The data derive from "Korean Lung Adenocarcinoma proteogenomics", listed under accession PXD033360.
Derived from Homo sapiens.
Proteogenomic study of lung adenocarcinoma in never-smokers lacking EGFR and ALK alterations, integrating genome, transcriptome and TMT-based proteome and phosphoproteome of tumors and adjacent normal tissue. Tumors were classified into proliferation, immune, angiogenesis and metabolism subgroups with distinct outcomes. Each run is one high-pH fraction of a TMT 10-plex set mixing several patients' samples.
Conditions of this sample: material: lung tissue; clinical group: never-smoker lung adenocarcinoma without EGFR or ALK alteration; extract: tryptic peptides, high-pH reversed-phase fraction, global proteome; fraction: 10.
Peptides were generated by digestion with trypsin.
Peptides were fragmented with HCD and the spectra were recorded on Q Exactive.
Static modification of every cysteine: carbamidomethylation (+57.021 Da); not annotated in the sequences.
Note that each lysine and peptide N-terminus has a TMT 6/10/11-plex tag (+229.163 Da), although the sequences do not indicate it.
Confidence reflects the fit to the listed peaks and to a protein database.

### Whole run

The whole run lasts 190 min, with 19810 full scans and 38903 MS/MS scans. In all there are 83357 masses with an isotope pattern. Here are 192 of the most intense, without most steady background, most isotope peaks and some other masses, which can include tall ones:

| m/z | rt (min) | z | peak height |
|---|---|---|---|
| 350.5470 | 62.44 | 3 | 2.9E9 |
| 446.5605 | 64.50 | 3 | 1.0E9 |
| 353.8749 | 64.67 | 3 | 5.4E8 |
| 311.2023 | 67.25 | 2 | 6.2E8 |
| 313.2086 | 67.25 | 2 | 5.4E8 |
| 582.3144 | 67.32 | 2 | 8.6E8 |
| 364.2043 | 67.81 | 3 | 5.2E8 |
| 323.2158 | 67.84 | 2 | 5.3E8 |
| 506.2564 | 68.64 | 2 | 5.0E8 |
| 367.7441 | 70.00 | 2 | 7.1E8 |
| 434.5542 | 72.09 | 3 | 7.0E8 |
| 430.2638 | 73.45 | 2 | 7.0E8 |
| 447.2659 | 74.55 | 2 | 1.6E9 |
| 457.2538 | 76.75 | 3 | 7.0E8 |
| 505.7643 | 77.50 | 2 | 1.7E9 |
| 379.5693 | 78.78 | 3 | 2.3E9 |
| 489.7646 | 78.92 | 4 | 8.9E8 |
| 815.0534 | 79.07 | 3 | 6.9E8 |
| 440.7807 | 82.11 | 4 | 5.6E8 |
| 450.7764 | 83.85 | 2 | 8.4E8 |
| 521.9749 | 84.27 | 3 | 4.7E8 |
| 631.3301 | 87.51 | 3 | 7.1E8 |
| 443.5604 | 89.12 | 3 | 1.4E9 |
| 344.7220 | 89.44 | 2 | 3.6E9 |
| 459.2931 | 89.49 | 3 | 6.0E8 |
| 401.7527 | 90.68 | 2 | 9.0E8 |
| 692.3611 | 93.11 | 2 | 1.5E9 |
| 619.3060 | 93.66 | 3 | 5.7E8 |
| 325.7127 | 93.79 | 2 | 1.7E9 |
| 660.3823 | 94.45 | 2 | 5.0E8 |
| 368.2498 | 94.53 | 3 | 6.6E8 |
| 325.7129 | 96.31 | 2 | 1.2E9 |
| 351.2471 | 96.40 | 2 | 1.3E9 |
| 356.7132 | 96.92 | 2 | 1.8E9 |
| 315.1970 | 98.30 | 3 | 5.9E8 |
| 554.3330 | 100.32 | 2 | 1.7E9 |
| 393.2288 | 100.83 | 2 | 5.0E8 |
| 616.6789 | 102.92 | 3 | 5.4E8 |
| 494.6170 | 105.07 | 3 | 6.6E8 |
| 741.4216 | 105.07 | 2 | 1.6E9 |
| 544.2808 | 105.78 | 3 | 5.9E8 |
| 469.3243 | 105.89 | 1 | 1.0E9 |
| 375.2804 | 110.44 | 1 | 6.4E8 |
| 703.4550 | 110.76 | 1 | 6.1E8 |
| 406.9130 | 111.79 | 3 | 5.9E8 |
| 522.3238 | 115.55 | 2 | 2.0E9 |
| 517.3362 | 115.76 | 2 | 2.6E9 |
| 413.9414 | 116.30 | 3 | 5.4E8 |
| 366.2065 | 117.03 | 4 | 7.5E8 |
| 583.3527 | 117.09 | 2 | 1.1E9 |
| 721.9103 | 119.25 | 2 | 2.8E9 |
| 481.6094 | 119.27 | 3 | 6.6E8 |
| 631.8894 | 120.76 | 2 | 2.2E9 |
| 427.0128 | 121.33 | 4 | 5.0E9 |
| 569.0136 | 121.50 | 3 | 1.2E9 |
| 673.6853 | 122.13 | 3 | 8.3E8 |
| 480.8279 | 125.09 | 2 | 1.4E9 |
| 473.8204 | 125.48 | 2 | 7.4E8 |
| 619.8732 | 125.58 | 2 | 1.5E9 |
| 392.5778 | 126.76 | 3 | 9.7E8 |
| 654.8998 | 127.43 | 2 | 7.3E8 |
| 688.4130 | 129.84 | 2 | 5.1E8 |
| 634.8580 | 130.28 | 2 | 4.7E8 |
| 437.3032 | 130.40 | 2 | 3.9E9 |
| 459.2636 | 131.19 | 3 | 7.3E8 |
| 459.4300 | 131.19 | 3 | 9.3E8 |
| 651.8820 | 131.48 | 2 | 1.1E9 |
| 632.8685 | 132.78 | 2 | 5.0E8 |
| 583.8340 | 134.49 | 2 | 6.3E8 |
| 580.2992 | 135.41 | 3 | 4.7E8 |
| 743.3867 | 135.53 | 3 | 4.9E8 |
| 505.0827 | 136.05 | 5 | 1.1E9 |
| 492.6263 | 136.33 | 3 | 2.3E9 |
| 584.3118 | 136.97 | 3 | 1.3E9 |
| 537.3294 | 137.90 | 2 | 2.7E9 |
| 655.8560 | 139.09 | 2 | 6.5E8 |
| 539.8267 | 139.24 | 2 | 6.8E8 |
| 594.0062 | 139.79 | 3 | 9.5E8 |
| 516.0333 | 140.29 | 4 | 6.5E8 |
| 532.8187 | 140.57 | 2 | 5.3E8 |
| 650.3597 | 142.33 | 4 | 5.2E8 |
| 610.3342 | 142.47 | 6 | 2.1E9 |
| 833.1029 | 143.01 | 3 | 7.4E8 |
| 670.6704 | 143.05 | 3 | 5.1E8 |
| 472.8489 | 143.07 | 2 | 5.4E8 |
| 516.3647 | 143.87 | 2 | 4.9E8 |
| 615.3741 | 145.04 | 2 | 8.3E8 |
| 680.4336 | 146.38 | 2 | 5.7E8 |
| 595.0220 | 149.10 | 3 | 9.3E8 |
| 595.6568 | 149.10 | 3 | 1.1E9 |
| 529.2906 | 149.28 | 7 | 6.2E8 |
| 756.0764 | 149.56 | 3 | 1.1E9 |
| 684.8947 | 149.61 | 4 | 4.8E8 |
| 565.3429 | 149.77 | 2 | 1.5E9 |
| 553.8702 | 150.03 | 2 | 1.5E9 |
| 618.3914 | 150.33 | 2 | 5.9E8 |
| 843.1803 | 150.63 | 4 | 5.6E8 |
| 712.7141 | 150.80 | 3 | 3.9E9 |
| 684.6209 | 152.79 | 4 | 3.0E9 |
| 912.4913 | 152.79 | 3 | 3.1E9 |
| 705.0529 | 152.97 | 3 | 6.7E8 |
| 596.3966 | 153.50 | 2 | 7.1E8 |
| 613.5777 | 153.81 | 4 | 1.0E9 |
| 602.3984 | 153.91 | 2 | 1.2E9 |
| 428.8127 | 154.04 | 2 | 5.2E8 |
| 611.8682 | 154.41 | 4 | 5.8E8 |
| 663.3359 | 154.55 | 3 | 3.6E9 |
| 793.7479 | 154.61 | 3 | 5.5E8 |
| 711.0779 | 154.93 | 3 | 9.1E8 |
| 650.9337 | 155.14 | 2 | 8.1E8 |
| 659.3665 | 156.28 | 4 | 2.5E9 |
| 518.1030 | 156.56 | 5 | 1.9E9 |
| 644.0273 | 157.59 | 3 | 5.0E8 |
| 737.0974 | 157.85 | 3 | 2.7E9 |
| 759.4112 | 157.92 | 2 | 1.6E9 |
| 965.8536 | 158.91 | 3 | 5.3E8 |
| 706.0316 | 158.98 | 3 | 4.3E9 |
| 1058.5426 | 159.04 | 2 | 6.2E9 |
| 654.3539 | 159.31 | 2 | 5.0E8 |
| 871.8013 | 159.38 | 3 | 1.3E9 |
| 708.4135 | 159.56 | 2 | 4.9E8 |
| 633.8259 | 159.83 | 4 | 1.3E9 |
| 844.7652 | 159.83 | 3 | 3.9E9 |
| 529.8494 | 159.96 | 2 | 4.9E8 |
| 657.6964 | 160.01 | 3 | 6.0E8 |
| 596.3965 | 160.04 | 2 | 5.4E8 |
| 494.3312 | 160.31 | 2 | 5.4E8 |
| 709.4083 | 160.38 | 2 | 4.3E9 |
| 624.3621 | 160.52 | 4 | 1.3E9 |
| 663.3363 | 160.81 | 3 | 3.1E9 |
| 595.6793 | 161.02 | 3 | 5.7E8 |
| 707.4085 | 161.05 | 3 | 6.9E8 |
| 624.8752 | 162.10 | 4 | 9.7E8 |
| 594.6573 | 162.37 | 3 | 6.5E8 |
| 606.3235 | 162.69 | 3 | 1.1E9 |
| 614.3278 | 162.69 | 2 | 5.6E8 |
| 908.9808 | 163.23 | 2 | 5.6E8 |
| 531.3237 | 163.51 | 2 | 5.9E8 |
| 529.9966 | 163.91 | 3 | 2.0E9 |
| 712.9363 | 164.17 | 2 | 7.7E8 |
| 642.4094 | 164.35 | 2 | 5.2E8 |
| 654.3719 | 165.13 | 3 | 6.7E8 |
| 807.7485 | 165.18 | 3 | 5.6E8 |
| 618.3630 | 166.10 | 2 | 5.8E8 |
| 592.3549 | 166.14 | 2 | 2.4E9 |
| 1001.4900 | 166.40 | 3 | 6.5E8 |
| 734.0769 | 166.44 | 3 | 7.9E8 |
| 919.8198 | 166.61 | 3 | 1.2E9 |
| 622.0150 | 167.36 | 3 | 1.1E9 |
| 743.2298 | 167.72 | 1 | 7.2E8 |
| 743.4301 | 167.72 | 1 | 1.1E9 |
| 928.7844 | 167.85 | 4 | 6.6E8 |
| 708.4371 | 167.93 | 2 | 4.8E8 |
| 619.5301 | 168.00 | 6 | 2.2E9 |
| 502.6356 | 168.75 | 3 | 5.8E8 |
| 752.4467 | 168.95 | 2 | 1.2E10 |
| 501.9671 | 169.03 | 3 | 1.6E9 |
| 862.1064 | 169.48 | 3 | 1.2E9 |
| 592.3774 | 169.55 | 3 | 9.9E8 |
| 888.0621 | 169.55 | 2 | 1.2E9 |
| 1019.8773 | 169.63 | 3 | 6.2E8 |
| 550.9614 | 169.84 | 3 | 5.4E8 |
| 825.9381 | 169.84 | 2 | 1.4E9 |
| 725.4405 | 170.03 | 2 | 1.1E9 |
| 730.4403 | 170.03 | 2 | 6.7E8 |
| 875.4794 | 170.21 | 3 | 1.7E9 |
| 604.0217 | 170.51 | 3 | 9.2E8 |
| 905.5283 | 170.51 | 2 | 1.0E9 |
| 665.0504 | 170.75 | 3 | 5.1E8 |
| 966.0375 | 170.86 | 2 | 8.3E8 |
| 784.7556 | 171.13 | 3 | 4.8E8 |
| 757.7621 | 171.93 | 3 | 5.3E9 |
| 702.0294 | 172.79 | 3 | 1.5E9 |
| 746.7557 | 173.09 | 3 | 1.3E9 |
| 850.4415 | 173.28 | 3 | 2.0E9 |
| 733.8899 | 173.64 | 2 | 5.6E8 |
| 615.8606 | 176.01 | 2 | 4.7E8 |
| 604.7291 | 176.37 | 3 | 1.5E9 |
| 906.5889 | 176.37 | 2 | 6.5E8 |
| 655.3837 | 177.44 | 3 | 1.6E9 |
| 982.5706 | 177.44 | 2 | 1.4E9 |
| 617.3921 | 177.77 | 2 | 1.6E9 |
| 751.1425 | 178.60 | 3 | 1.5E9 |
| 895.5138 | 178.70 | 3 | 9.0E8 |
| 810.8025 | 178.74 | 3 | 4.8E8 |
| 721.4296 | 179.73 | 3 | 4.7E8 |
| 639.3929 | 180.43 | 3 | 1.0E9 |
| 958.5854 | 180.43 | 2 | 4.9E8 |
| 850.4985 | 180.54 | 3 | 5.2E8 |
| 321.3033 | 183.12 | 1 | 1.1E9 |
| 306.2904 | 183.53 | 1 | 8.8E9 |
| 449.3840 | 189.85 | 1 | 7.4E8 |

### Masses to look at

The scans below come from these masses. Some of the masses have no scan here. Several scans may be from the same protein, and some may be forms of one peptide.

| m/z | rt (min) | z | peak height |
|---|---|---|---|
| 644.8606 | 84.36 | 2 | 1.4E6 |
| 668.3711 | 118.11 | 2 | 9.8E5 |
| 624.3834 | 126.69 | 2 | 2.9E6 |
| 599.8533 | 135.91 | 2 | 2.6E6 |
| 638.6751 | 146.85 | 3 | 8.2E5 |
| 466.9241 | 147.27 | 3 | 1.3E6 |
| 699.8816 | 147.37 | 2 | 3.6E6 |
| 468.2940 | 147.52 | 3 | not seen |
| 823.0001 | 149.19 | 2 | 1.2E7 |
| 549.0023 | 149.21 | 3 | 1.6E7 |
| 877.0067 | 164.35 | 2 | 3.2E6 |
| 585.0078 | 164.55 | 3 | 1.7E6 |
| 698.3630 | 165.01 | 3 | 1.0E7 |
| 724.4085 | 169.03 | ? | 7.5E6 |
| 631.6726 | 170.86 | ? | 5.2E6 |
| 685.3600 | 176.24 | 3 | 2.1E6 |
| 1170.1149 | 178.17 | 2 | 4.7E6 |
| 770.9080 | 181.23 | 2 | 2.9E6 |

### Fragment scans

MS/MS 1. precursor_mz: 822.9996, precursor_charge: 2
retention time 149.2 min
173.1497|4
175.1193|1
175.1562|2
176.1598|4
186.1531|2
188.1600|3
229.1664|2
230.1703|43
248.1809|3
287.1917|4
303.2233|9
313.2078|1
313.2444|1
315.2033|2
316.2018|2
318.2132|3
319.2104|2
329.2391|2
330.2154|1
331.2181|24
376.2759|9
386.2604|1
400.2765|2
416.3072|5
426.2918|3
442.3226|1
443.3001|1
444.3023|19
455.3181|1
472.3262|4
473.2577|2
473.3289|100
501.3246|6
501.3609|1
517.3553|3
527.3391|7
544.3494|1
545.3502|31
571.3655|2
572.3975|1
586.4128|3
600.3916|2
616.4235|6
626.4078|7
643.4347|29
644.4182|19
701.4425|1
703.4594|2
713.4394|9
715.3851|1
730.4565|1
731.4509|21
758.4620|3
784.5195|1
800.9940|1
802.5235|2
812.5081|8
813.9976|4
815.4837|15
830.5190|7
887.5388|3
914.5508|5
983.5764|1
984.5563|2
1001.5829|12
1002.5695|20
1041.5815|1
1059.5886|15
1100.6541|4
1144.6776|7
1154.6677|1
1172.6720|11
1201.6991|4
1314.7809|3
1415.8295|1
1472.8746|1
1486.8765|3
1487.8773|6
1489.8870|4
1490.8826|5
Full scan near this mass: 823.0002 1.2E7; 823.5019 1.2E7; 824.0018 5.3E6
Fragment ions: [(376.2759, "y1"), (473.3289, "y2"), (586.4128, "y3"), (643.4347, "y4"), (758.4620, "y5"), (815.4837, "y6"), (914.5508, "y7"), (1001.5829, "y8"), (1100.6541, "y9"), (1201.6991, "y10"), (1314.7809, "y11"), (331.2181, "b1"), (444.3023, "b2"), (545.3502, "b3"), (644.4182, "b4"), (731.4509, "b5"), (830.5190, "b6"), (887.5388, "b7"), (1002.5695, "b8"), (1059.5886, "b9"), (1172.6720, "b10"), (455.3181, "y2-H2O"), (983.5764, "y8-H2O"), (426.2918, "b2-H2O"), (527.3391, "b3-H2O"), (626.4078, "b4-H2O"), (713.4394, "b5-H2O"), (812.5081, "b6-H2O"), (984.5563, "b8-H2O"), (1041.5815, "b9-H2O"), (1154.6677, "b10-H2O"), (303.2233, "a1"), (416.3072, "a2"), (517.3553, "a3"), (616.4235, "a4"), (703.4594, "a5"), (802.5235, "a6"), (1144.6776, "a10"), (813.9976, "prec-H2O^2"), (230.1703, "whole tag")]
Peptide call: TLTVSVGDGLPK [0.99]

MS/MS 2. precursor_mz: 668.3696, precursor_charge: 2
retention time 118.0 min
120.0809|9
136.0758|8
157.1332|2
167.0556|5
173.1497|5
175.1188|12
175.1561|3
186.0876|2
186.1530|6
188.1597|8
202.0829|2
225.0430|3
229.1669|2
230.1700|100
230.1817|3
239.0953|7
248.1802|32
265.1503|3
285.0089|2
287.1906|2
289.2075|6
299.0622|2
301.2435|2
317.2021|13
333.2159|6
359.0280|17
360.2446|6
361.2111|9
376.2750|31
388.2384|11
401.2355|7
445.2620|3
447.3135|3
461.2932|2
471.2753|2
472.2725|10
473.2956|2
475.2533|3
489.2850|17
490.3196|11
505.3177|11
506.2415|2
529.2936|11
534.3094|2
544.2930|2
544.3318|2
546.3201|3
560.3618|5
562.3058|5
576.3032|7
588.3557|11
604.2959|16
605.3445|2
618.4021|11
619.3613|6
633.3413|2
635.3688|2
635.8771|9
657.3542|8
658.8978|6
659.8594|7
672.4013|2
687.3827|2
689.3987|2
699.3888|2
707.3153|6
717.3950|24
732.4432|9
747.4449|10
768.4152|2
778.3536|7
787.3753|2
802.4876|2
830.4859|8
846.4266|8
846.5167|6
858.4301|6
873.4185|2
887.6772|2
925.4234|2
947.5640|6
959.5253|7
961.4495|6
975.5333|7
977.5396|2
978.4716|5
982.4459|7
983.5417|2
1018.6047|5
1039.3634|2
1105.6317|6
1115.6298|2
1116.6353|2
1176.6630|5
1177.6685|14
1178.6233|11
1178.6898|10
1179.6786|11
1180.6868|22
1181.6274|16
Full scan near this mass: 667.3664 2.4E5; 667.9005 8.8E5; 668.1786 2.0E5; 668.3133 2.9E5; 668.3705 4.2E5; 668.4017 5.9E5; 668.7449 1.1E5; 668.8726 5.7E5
Fragment ions: [(376.2750, "y1"), (490.3196, "y2"), (619.3613, "y3"), (732.4432, "y4"), (975.5333, "y6"), (361.2111, "b1"), (475.2533, "b2"), (604.2959, "b3"), (846.4266, "b5"), (473.2956, "y2-NH3"), (333.2159, "a1"), (576.3032, "a3"), (659.8594, "prec-NH3^2"), (230.1700, "whole tag")]
Peptide call: MNELENK [0.98]
Further peaks fit a co-eluting peptide: SATVELEK [z=2] - b2 388.2384, b3 489.2850, y2 505.3177, b4 588.3557, y3 618.4021, b5 717.3950, y4 747.4449, b6 830.4859, y5 846.5167, y6 947.5640, b7 959.5253, y7 1018.6047

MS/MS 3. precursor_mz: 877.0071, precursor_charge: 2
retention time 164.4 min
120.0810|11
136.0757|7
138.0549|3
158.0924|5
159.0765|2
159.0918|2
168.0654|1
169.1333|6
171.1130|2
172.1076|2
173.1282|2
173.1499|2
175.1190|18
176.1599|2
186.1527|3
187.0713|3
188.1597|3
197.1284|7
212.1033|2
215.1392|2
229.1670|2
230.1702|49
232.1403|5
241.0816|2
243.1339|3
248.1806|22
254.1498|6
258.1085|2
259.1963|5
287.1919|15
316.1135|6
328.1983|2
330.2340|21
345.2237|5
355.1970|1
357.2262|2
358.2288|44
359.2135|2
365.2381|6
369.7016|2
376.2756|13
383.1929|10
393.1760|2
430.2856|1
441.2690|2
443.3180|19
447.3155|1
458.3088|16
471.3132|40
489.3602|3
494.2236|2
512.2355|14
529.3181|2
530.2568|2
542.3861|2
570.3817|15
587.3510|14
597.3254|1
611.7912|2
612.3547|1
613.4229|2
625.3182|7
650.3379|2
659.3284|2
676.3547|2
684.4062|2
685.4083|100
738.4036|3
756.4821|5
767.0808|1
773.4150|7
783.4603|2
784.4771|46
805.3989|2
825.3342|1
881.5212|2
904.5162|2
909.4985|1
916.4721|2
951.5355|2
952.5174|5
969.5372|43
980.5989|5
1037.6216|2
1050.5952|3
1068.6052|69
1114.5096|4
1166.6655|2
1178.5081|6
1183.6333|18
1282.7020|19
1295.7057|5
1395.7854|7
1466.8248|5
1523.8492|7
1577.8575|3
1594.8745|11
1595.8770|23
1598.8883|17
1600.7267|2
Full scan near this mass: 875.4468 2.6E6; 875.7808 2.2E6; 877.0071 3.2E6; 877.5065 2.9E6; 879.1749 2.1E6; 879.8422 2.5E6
Fragment ions: [(175.1190, "y1"), (232.1403, "y2"), (345.2237, "y3"), (458.3088, "y4"), (587.3510, "y5"), (773.4150, "y7"), (969.5372, "y9"), (1068.6052, "y10"), (1183.6333, "y11"), (1282.7020, "y12"), (1395.7854, "y13"), (1466.8248, "y14"), (287.1919, "b1"), (358.2288, "b2"), (471.3132, "b3"), (570.3817, "b4"), (685.4083, "b5"), (784.4771, "b6"), (980.5989, "b8"), (1037.6216, "b9"), (1166.6655, "b10"), (1295.7057, "b11"), (158.0924, "y1-NH3"), (328.1983, "y3-NH3"), (951.5355, "y9-H2O"), (952.5174, "y9-NH3"), (1050.5952, "y10-H2O"), (259.1963, "a1"), (330.2340, "a2"), (443.3180, "a3"), (542.3861, "a4"), (756.4821, "a6"), (159.0765, "int(GE-CO)"), (169.1333, "int(VP-CO)"), (171.1130, "int(LG)"), (187.0713, "int(GE)"), (197.1284, "int(VP)"), (215.1392, "int(EL-CO)"), (243.1339, "int(EL)"), (254.1498, "int(PVG)"), (316.1135, "int(GEE)"), (383.1929, "int(PVGE)"), (512.2355, "int(PVGEE)"), (625.3182, "int(PVGEEL)"), (230.1702, "whole tag")]
Peptide call: GAIVDVPVGEELLGR [0.99]

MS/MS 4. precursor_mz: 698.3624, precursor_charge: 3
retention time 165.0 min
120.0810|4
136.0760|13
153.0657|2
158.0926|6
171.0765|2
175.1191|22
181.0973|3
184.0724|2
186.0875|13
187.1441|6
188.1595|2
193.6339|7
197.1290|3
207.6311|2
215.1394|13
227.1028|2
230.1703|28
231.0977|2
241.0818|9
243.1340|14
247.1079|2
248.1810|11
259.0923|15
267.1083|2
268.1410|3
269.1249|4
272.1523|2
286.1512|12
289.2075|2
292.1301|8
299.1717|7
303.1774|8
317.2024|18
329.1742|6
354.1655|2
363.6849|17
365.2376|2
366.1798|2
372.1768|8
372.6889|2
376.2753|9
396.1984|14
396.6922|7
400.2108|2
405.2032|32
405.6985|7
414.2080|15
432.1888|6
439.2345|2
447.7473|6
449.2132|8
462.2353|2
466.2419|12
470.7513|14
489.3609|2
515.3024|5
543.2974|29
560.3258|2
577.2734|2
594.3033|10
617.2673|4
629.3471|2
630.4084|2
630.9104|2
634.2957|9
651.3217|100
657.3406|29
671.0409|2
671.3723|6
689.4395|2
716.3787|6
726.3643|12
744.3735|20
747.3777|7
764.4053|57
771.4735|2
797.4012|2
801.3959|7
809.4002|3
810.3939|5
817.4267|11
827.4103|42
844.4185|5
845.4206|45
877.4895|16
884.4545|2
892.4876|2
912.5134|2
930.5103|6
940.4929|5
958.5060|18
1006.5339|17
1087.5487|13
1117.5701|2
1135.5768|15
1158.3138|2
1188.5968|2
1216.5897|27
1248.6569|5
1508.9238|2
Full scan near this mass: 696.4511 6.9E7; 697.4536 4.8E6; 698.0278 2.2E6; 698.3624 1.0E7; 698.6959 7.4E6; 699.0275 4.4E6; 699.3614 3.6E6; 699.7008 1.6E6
Fragment ions: [(175.1191, "y1"), (303.1774, "y2"), (466.2419, "y3"), (594.3033, "y4"), (651.3217, "y5"), (764.4053, "y6"), (877.4895, "y7"), (1006.5339, "y8"), (1135.5768, "y9"), (1248.6569, "y10"), (317.2024, "b1"), (543.2974, "b3"), (657.3406, "b4"), (744.3735, "b5"), (845.4206, "b6"), (958.5060, "b7"), (1087.5487, "b8"), (1216.5897, "b9"), (158.0926, "y1-NH3"), (286.1512, "y2-NH3"), (449.2132, "y3-NH3"), (577.2734, "y4-NH3"), (634.2957, "y5-NH3"), (747.3777, "y6-NH3"), (1117.5701, "y9-H2O"), (726.3643, "b5-H2O"), (827.4103, "b6-H2O"), (940.4929, "b7-H2O"), (289.2075, "a1"), (515.3024, "a3"), (629.3471, "a4"), (716.3787, "a5"), (817.4267, "a6"), (930.5103, "a7"), (1188.5968, "a9"), (186.0875, "int(GQ)"), (187.1441, "int(TL-CO)"), (197.1290, "int(TL-H2O)"), (215.1394, "int(TL)"), (227.1028, "int(PE)"), (231.0977, "int(EE-CO)"), (241.0818, "int(EE-H2O)"), (243.1340, "int(LE)"), (259.0923, "int(EE)"), (292.1301, "int(QY)"), (299.1717, "int(LGQ)"), (354.1655, "int(LEE-H2O)"), (372.1768, "int(LEE)"), (462.2353, "int(LGQY)"), (136.0760, "Imm-Y"), (230.1703, "whole tag")]
Peptide call: SPENSTLEEILGQYQR [0.99]

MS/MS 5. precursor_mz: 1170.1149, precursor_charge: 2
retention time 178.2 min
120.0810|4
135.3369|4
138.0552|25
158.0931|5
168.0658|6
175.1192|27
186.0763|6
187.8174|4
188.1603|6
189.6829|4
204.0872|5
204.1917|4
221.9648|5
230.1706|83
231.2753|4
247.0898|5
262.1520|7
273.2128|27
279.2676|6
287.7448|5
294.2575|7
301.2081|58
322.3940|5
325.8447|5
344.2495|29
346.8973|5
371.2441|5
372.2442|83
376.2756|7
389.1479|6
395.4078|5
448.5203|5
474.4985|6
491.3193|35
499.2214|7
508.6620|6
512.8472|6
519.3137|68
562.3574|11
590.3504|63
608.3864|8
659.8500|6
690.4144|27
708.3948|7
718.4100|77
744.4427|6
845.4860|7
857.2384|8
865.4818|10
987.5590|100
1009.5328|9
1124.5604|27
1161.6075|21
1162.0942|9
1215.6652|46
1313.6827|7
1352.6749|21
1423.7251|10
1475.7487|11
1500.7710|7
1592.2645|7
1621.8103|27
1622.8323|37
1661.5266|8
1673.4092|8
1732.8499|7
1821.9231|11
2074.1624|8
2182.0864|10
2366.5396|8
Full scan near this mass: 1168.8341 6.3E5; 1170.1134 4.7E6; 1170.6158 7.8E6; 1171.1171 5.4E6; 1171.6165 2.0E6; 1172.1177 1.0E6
Fragment ions: [(175.1192, "y1"), (262.1520, "y2"), (744.4427, "y6"), (845.4860, "y7"), (987.5590, "y9"), (1215.6652, "y11"), (1621.8103, "y15"), (301.2081, "b1"), (372.2442, "b2"), (519.3137, "b3"), (590.3504, "b4"), (718.4100, "b5"), (865.4818, "b6"), (1009.5328, "b8"), (1124.5604, "b9"), (1352.6749, "b11"), (158.0931, "y1-NH3"), (1313.6827, "y12-NH3"), (1732.8499, "y16-NH3"), (273.2128, "a1"), (344.2495, "a2"), (491.3193, "a3"), (562.3574, "a4"), (690.4144, "a5"), (1161.6075, "prec-NH3^2"), (120.0810, "Imm-F"), (230.1706, "whole tag")]
Peptide call: AAFAQFGSDLDAATQQLLSR [0.99]

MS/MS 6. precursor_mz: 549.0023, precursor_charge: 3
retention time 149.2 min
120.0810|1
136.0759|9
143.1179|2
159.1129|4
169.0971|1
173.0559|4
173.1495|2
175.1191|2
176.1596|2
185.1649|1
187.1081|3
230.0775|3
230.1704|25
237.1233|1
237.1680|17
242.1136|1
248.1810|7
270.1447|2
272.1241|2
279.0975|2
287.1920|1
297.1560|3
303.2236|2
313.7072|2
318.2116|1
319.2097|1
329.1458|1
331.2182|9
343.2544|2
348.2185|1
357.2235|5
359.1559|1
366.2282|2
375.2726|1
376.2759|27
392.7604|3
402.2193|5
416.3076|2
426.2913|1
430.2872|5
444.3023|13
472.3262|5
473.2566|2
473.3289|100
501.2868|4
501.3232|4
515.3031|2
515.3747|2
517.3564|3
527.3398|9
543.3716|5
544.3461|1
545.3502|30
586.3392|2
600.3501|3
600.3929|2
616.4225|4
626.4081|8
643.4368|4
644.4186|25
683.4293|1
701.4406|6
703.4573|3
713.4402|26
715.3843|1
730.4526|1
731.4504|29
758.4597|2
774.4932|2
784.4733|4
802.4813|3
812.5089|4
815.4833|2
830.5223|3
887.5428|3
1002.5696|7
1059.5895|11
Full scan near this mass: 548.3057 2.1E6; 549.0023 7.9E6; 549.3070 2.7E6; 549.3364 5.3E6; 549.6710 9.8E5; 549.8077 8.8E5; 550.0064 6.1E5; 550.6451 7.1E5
Same neutral mass as scan 1, in a different charge state and at about the same time. The peaks in common include that scan's b7, b8, b9, y1, y2, y4, y5 and y6.
Fragment ions: [(376.2759, "y1"), (473.3289, "y2"), (237.1680, "y2^2"), (643.4368, "y4"), (758.4597, "y5"), (815.4833, "y6"), (331.2182, "b1"), (444.3023, "b2"), (545.3502, "b3"), (644.4186, "b4"), (731.4504, "b5"), (830.5223, "b6"), (887.5428, "b7"), (1002.5696, "b8"), (1059.5895, "b9"), (313.7072, "y4-NH3^2"), (426.2913, "b2-H2O"), (527.3398, "b3-H2O"), (626.4081, "b4-H2O"), (713.4402, "b5-H2O"), (812.5089, "b6-H2O"), (303.2236, "a1"), (416.3076, "a2"), (517.3564, "a3"), (616.4225, "a4"), (703.4573, "a5"), (159.1129, "int(VS-CO)"), (169.0971, "int(VS-H2O)"), (173.0559, "int(GD)"), (187.1081, "int(VS)"), (230.0775, "int(GDG)"), (272.1241, "int(VGD)"), (329.1458, "int(VGDG)"), (359.1559, "int(SVGD)"), (230.1704, "whole tag")]
Peptide call: TLTVSVGDGLPK [0.99]

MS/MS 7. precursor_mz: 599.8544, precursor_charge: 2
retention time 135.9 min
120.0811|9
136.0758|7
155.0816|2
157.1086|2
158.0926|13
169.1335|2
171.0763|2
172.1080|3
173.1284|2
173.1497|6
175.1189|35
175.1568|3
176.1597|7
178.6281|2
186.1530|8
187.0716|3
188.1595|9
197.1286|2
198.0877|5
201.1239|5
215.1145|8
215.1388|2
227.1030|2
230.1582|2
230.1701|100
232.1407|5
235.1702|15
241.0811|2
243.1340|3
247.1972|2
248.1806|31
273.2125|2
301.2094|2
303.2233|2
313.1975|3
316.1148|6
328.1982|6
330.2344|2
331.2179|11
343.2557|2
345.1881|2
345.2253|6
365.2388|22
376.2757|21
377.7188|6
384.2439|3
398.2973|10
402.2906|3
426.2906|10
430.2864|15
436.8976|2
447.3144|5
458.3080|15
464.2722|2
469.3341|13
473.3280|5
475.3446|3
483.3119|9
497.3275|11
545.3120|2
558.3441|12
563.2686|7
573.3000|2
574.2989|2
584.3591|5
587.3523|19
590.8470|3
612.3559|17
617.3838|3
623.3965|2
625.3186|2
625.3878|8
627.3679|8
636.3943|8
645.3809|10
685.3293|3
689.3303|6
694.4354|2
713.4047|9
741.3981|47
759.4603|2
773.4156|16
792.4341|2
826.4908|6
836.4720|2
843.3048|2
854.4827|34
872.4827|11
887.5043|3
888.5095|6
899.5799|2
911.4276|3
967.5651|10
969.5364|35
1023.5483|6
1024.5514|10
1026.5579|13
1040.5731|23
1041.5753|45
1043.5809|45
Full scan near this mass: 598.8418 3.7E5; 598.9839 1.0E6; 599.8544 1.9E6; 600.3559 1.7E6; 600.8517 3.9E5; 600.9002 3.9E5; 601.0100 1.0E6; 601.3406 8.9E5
Compared with scan 3, the neutral mass is about 554.31 Da lighter. The peaks in common include scan 3's y1, y2, y3, y4, y5 and y7. Shifted by that mass: scan 3's b8 to 426.2906 (b2 here), b9 to 483.3119 (b3 here), b10 to 612.3559 (b4 here), b11 to 741.3981 (b5 here).
Fragment ions: [(175.1189, "y1"), (232.1407, "y2"), (345.2253, "y3"), (458.3080, "y4"), (587.3523, "y5"), (773.4156, "y7"), (872.4827, "y8"), (426.2906, "b2"), (483.3119, "b3"), (612.3559, "b4"), (741.3981, "b5"), (854.4827, "b6"), (967.5651, "b7"), (157.1086, "y1-H2O"), (158.0926, "y1-NH3"), (215.1145, "y2-NH3"), (328.1982, "y3-NH3"), (836.4720, "b6-H2O"), (398.2973, "a2"), (584.3591, "a4"), (713.4047, "a5"), (826.4908, "a6"), (590.8470, "prec-H2O^2"), (316.1148, "int(GEE)"), (230.1701, "whole tag")]
Peptide call: PVGEELLGR [0.99]

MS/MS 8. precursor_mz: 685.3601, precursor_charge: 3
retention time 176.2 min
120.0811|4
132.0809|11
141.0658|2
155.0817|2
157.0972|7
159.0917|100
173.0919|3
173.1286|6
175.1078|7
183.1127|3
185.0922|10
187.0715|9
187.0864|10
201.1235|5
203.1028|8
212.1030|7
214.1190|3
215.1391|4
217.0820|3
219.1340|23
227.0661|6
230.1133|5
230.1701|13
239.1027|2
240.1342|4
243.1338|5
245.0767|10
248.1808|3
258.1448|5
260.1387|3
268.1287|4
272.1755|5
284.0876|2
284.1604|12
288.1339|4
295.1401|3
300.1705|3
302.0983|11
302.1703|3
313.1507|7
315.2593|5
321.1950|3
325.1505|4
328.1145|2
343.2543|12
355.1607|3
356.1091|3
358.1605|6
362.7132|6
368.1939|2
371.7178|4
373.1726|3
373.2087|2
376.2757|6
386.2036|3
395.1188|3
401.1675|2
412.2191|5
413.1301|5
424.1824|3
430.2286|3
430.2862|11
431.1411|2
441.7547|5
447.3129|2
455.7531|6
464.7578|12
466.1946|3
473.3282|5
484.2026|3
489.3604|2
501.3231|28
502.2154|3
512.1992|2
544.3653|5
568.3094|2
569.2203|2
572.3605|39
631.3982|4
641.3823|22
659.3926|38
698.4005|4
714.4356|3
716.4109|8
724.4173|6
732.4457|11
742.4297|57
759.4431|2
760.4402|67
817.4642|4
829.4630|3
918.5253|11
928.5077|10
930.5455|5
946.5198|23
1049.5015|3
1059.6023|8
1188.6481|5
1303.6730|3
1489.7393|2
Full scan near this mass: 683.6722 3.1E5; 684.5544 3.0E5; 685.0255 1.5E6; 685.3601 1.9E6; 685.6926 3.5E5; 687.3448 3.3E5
Fragment ions: none
Peptide call: unassigned

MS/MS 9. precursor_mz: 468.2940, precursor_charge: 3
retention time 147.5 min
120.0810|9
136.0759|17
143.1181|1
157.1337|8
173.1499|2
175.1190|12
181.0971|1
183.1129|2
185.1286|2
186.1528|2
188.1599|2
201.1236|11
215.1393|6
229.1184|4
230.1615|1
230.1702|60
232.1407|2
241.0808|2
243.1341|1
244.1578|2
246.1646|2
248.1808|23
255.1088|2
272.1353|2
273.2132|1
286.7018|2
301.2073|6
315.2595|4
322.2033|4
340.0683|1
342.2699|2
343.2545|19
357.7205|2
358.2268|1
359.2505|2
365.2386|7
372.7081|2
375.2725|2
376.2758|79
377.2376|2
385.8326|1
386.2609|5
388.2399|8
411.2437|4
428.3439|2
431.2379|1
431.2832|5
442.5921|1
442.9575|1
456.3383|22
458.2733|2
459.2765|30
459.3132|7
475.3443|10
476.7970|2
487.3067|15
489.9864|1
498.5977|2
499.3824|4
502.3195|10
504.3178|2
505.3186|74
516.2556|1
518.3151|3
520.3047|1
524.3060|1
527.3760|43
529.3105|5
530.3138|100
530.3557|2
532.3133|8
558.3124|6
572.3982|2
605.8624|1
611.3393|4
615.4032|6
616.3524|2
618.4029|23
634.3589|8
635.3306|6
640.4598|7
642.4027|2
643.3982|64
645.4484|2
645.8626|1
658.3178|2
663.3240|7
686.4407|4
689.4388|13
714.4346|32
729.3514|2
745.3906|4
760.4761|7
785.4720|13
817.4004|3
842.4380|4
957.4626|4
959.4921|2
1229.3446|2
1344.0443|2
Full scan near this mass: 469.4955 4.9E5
Fragment ions: [(376.2758, "y1"), (505.3186, "y2"), (618.4029, "y3"), (689.4388, "y4"), (760.4761, "y5"), (301.2073, "b1"), (388.2399, "b2"), (459.2765, "b3"), (530.3138, "b4"), (643.3982, "b5"), (714.4346, "b6"), (785.4720, "b7"), (359.2505, "y1-NH3"), (487.3067, "y2-H2O"), (244.1578, "y2-H2O^2"), (273.2132, "a1"), (431.2832, "a3"), (502.3195, "a4"), (615.4032, "a5"), (686.4407, "a6"), (157.1337, "int(AL-CO)"), (185.1286, "int(AL)"), (215.1393, "int(LE-CO)"), (243.1341, "int(LE)"), (230.1702, "whole tag")]
Peptide call: ASAALAALEK [0.99]

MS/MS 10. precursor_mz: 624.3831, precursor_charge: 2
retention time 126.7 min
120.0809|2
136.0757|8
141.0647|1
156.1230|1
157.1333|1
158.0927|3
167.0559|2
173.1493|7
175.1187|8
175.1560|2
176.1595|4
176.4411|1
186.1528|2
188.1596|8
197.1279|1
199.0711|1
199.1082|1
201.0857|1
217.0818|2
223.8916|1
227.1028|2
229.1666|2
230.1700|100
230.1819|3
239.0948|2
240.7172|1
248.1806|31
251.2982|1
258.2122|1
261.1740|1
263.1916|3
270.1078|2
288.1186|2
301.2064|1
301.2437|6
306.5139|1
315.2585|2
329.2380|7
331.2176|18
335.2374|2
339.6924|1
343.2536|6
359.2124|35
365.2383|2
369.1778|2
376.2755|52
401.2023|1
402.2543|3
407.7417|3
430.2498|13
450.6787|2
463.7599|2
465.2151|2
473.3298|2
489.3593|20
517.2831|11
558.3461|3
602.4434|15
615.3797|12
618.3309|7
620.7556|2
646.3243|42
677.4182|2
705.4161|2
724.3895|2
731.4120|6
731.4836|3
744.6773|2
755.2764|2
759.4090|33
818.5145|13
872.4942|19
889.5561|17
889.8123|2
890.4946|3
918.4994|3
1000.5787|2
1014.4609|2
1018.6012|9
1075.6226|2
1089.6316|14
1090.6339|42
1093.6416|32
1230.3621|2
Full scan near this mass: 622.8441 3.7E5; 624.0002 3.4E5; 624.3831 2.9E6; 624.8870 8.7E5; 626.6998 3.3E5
Fragment ions: [(376.2755, "y1"), (489.3593, "y2"), (602.4434, "y3"), (731.4836, "y4"), (818.5145, "y5"), (889.5561, "y6"), (359.2124, "b1"), (430.2498, "b2"), (517.2831, "b3"), (646.3243, "b4"), (759.4090, "b5"), (872.4942, "b6"), (331.2176, "a1"), (402.2543, "a2"), (618.3309, "a4"), (731.4120, "a5"), (615.3797, "prec-H2O^2"), (199.0711, "int(SE-H2O)"), (217.0818, "int(SE)"), (270.1078, "int(ASE-H2O)"), (288.1186, "int(ASE)"), (401.2023, "int(ASEL)"), (230.1700, "whole tag")]
Peptide call: EASELLK [0.99]

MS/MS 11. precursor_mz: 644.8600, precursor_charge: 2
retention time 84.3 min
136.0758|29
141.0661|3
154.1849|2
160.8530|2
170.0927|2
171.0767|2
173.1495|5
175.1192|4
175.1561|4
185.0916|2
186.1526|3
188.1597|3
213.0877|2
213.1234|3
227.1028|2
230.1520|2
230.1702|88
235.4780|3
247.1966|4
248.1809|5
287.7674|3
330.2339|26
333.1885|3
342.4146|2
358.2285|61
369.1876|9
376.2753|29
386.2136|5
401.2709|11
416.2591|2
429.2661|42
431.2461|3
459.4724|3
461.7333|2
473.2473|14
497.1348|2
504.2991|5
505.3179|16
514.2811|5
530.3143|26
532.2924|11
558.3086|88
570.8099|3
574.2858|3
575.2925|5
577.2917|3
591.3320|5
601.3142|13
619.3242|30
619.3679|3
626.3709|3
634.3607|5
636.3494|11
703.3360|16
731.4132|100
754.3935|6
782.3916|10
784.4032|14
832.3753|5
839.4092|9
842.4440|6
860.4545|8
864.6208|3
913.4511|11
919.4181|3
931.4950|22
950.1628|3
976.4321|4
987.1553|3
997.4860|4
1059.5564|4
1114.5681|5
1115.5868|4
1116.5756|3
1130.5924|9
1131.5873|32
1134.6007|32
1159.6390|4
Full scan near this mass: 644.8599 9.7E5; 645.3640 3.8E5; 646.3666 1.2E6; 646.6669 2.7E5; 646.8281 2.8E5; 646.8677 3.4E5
Fragment ions: [(376.2753, "y1"), (505.3179, "y2"), (634.3607, "y3"), (731.4132, "y4"), (860.4545, "y5"), (931.4950, "y6"), (358.2285, "b1"), (429.2661, "b2"), (558.3086, "b3"), (784.4032, "b5"), (913.4511, "b6"), (842.4440, "y5-H2O"), (330.2339, "a1"), (401.2709, "a2"), (530.3143, "a3"), (636.3494, "prec-NH3^2"), (227.1028, "int(EP)"), (230.1702, "whole tag")]
Peptide call: QAEPEEK [0.99]

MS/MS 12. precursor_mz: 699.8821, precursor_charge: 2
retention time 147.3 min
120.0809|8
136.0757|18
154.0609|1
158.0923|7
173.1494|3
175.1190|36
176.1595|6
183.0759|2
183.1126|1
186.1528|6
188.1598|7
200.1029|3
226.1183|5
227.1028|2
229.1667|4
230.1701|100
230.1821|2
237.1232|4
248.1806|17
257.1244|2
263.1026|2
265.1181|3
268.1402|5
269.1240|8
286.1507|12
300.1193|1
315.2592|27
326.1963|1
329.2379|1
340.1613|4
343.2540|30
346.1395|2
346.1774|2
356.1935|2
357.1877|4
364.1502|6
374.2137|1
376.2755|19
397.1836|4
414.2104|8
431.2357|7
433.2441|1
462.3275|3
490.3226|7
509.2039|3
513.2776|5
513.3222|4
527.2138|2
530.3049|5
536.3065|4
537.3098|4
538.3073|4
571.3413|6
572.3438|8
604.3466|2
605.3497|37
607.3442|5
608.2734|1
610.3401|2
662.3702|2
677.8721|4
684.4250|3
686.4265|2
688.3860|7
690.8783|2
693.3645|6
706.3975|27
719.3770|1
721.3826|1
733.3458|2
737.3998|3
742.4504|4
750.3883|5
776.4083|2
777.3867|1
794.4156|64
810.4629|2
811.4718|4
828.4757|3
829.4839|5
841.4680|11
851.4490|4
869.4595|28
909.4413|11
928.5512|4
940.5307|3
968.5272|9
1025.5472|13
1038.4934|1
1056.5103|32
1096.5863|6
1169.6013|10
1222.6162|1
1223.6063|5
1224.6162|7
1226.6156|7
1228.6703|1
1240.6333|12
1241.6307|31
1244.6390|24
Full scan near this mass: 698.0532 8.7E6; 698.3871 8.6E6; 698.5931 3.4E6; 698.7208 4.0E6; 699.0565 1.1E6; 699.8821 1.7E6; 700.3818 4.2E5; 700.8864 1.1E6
Fragment ions: [(175.1190, "y1"), (374.2137, "y3"), (431.2357, "y4"), (530.3049, "y5"), (693.3645, "y6"), (794.4156, "y7"), (909.4413, "y8"), (1056.5103, "y9"), (343.2540, "b1"), (490.3226, "b2"), (605.3497, "b3"), (706.3975, "b4"), (869.4595, "b5"), (968.5272, "b6"), (1025.5472, "b7"), (1096.5863, "b8"), (158.0923, "y1-NH3"), (286.1507, "y2-NH3"), (357.1877, "y3-NH3"), (414.2104, "y4-NH3"), (513.2776, "y5-NH3"), (776.4083, "y7-H2O"), (777.3867, "y7-NH3"), (1038.4934, "y9-H2O"), (688.3860, "b4-H2O"), (851.4490, "b5-H2O"), (315.2592, "a1"), (462.3275, "a2"), (841.4680, "a5"), (940.5307, "a6"), (690.8783, "prec-H2O^2"), (200.1029, "int(AQ)"), (237.1232, "int(TY-CO)"), (257.1244, "int(GAQ)"), (263.1026, "int(FD)"), (265.1181, "int(TY)"), (346.1395, "int(FDT-H2O)"), (356.1935, "int(VGAQ)"), (364.1502, "int(FDT)"), (527.2138, "int(FDTY)"), (120.0809, "Imm-F"), (136.0757, "Imm-Y"), (230.1701, "whole tag")]
Peptide call: IFDTYVGAQR [0.99]

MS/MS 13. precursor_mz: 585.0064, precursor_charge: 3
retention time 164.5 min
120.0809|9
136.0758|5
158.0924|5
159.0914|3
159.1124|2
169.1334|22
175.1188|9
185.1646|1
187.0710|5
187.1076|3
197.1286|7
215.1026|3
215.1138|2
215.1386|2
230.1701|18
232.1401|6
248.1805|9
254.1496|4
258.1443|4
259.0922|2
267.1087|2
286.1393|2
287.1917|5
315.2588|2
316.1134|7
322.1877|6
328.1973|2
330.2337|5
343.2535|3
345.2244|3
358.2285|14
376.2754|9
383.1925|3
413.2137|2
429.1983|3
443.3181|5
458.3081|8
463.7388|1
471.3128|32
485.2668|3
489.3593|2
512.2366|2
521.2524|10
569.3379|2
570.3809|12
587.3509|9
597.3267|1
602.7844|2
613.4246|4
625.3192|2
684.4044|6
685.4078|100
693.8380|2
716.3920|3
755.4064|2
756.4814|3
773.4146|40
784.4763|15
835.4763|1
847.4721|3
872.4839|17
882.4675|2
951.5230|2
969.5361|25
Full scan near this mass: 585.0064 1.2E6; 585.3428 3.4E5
The same neutral mass as scan 3, in a different charge state and at about the same time. Shared peaks include that scan's b6, y1, y2, y3, y4, y5, y7 and y9.
Fragment ions: [(175.1188, "y1"), (232.1401, "y2"), (345.2244, "y3"), (458.3081, "y4"), (587.3509, "y5"), (716.3920, "y6"), (773.4146, "y7"), (872.4839, "y8"), (969.5361, "y9"), (485.2668, "y9^2"), (287.1917, "b1"), (358.2285, "b2"), (471.3128, "b3"), (570.3809, "b4"), (685.4078, "b5"), (784.4763, "b6"), (158.0924, "y1-NH3"), (215.1138, "y2-NH3"), (328.1973, "y3-NH3"), (569.3379, "y5-H2O"), (755.4064, "y7-H2O"), (951.5230, "y9-H2O"), (330.2337, "a2"), (443.3181, "a3"), (756.4814, "a6"), (169.1334, "int(VP-CO)"), (187.0710, "int(GE)"), (187.1076, "int(VD-CO)"), (197.1286, "int(VP)"), (215.1026, "int(VD)"), (254.1496, "int(PVG)"), (259.0922, "int(EE)"), (286.1393, "int(VGE)"), (316.1134, "int(GEE)"), (383.1925, "int(PVGE)"), (429.1983, "int(GEEL)"), (512.2366, "int(PVGEE)"), (625.3192, "int(PVGEEL)"), (230.1701, "whole tag")]
Peptide call: GAIVDVPVGEELLGR [0.99]

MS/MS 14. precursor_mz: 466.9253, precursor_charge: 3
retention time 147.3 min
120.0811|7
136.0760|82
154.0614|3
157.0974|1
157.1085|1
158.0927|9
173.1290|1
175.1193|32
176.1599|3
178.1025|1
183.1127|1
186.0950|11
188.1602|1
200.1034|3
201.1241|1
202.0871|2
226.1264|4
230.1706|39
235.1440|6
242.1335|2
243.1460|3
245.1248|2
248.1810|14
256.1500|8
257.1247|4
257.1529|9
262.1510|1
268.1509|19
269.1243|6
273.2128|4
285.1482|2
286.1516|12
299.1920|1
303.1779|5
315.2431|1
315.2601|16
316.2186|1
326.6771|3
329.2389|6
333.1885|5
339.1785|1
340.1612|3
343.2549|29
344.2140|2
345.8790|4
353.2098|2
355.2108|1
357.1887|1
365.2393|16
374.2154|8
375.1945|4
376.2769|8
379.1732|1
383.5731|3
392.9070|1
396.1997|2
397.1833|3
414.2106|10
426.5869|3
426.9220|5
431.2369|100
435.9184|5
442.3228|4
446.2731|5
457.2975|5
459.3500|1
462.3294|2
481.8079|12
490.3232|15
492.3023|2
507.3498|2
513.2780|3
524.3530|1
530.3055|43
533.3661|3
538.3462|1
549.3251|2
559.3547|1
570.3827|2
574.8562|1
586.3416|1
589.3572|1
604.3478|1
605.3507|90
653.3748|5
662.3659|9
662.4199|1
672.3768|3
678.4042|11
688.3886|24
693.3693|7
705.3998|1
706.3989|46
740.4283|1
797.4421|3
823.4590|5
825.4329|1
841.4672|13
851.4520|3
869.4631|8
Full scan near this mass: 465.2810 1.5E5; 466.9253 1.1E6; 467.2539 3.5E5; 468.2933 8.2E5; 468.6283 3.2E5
Same neutral mass as scan 12, in a different charge state and at about the same time. Recurring here: that scan's b3, b4, b5, y1, y3, y4, y5 and y6.
Fragment ions: [(175.1193, "y1"), (303.1779, "y2"), (374.2154, "y3"), (431.2369, "y4"), (530.3055, "y5"), (693.3693, "y6"), (343.2549, "b1"), (490.3232, "b2"), (605.3507, "b3"), (706.3989, "b4"), (869.4631, "b5"), (157.1085, "y1-H2O"), (158.0927, "y1-NH3"), (286.1516, "y2-NH3"), (357.1887, "y3-NH3"), (414.2106, "y4-NH3"), (513.2780, "y5-NH3"), (688.3886, "b4-H2O"), (851.4520, "b5-H2O"), (315.2601, "a1"), (462.3294, "a2"), (678.4042, "a4"), (841.4672, "a5"), (157.0974, "int(VG)"), (200.1034, "int(AQ)"), (257.1247, "int(GAQ)"), (120.0811, "Imm-F"), (136.0760, "Imm-Y"), (230.1706, "whole tag")]
Peptide call: IFDTYVGAQR [0.99]

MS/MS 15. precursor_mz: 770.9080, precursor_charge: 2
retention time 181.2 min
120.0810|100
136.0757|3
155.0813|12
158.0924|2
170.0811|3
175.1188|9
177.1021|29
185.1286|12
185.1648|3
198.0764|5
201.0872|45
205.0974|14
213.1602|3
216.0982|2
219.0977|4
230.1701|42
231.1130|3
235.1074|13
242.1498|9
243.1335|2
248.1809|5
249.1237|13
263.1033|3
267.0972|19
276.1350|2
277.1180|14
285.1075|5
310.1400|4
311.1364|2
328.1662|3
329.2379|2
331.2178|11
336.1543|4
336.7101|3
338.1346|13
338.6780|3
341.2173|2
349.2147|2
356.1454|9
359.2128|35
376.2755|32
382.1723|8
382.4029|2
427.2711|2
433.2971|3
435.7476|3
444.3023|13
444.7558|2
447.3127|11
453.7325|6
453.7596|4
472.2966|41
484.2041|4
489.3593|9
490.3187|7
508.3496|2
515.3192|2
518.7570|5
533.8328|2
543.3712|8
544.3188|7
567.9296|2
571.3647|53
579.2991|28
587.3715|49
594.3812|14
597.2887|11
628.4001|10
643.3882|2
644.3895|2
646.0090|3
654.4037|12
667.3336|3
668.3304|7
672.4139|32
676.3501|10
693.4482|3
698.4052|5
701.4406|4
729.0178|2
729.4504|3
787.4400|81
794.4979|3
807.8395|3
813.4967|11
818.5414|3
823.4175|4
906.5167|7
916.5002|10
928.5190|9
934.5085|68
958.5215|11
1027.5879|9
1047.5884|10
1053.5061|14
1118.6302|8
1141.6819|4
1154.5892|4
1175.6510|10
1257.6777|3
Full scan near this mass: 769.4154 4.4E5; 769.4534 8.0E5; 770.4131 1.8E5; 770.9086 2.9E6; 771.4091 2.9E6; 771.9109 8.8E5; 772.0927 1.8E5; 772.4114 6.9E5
Fragment ions: [(219.0977, "y2"), (359.2128, "b1"), (472.2966, "b2"), (571.3647, "b3"), (672.4139, "b4"), (787.4400, "b5"), (934.5085, "b6"), (1047.5884, "b7"), (1118.6302, "b8"), (1175.6510, "b9"), (201.0872, "y2-H2O"), (654.4037, "b4-H2O"), (916.5002, "b6-H2O"), (331.2178, "a1"), (444.3023, "a2"), (543.3712, "a3"), (906.5167, "a6"), (177.1021, "int(GF-CO)"), (185.1286, "int(LA)"), (185.1648, "int(IV-CO)"), (205.0974, "int(GF)"), (213.1602, "int(IV)"), (235.1074, "int(N(+0.98)F-CO)"), (242.1498, "int(LAG)"), (249.1237, "int(FE-CO)"), (263.1033, "int(N(+0.98)F)"), (276.1350, "int(AGF)"), (277.1180, "int(FE)"), (120.0810, "Imm-F"), (230.1701, "whole tag")]
Peptide call: EIVTN(+0.98)FLAGFEA [0.99]

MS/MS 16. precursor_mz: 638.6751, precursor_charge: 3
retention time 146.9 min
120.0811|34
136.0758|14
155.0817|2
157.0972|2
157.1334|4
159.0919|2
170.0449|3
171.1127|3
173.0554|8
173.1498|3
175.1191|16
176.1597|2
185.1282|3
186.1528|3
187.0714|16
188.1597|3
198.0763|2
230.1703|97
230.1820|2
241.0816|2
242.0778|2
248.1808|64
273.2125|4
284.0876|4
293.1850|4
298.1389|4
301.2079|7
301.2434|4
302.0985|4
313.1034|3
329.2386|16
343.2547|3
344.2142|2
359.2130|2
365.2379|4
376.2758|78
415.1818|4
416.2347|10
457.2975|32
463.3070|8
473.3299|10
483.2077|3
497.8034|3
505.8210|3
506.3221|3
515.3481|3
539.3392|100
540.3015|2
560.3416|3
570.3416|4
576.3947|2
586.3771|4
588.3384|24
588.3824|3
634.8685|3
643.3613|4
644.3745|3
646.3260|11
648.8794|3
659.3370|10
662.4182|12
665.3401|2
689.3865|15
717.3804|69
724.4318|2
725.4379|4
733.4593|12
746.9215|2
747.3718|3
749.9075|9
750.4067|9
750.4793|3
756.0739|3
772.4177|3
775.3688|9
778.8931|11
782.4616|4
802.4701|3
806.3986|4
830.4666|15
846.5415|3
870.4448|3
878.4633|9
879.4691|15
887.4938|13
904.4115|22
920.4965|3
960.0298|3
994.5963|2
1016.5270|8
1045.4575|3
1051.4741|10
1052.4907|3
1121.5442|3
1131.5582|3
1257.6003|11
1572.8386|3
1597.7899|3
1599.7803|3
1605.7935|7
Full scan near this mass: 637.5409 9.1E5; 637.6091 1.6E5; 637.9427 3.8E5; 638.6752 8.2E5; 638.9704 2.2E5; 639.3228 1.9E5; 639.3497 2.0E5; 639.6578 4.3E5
Fragment ions: [(376.2758, "y1"), (539.3392, "y2"), (725.4379, "y4"), (782.4616, "y5"), (329.2386, "b1"), (457.2975, "b2"), (588.3384, "b3"), (717.3804, "b4"), (830.4666, "b5"), (887.4938, "b6"), (1016.5270, "b7"), (1131.5582, "b8"), (1257.6003, "b10-H2O"), (301.2434, "a1"), (560.3416, "a3"), (689.3865, "a4"), (802.4701, "a5"), (171.1127, "int(LG)"), (173.0554, "int(DG)"), (187.0714, "int(GE)"), (284.0876, "int(GED-H2O)"), (302.0985, "int(GED)"), (415.1818, "int(LGED)"), (136.0758, "Imm-Y"), (230.1703, "whole tag")]
Peptide call: VQMELGEDGSVYK with an M+1 precursor [0.99]

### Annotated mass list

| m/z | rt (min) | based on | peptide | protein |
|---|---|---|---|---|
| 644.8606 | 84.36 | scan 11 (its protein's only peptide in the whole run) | QAEPEEK | SCAF8 (rests on one peptide) |
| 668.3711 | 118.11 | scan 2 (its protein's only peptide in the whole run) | MNELENK | OSTM1 (rests on one peptide) |
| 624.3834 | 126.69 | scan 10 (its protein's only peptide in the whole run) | EASELLK | SPG11 (or a close relative) (rests on one peptide) |
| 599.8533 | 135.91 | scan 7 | PVGEELLGR | ATP5F1A |
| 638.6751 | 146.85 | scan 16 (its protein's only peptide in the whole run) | VQMELGEDGSVYK with an M+1 precursor | RGL2 (rests on one peptide) |
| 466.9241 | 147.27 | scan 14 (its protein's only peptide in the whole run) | IFDTYVGAQR | ELMOD2 (rests on one peptide) |
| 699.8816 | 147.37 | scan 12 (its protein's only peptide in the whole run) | IFDTYVGAQR | ELMOD2 (rests on one peptide) |
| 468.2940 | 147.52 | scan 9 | ASAALAALEK | STRBP |
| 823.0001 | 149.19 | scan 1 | TLTVSVGDGLPK | MYO1F |
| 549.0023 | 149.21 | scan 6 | TLTVSVGDGLPK | MYO1F |
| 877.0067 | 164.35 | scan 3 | GAIVDVPVGEELLGR | ATP5F1A |
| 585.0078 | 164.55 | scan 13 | GAIVDVPVGEELLGR | ATP5F1A |
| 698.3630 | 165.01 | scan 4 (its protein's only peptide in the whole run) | SPENSTLEEILGQYQR | SDCCAG8 (rests on one peptide) |
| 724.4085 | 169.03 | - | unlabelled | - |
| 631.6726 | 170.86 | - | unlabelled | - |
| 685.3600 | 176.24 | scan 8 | unlabelled | - |
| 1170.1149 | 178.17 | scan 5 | AAFAQFGSDLDAATQQLLSR | ATP5F1A |
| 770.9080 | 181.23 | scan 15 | EIVTN(+0.98)FLAGFEA | ATP5F1A |

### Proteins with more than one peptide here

- Scans 3, 5, 7, 13 and 15: 4 peptides of ATP synthase F(1) complex subunit alpha, mitochondrial (ATP5F1A, P25705). These scans cover residues 135-149, 444-463 and 542-553 of its 553 residues.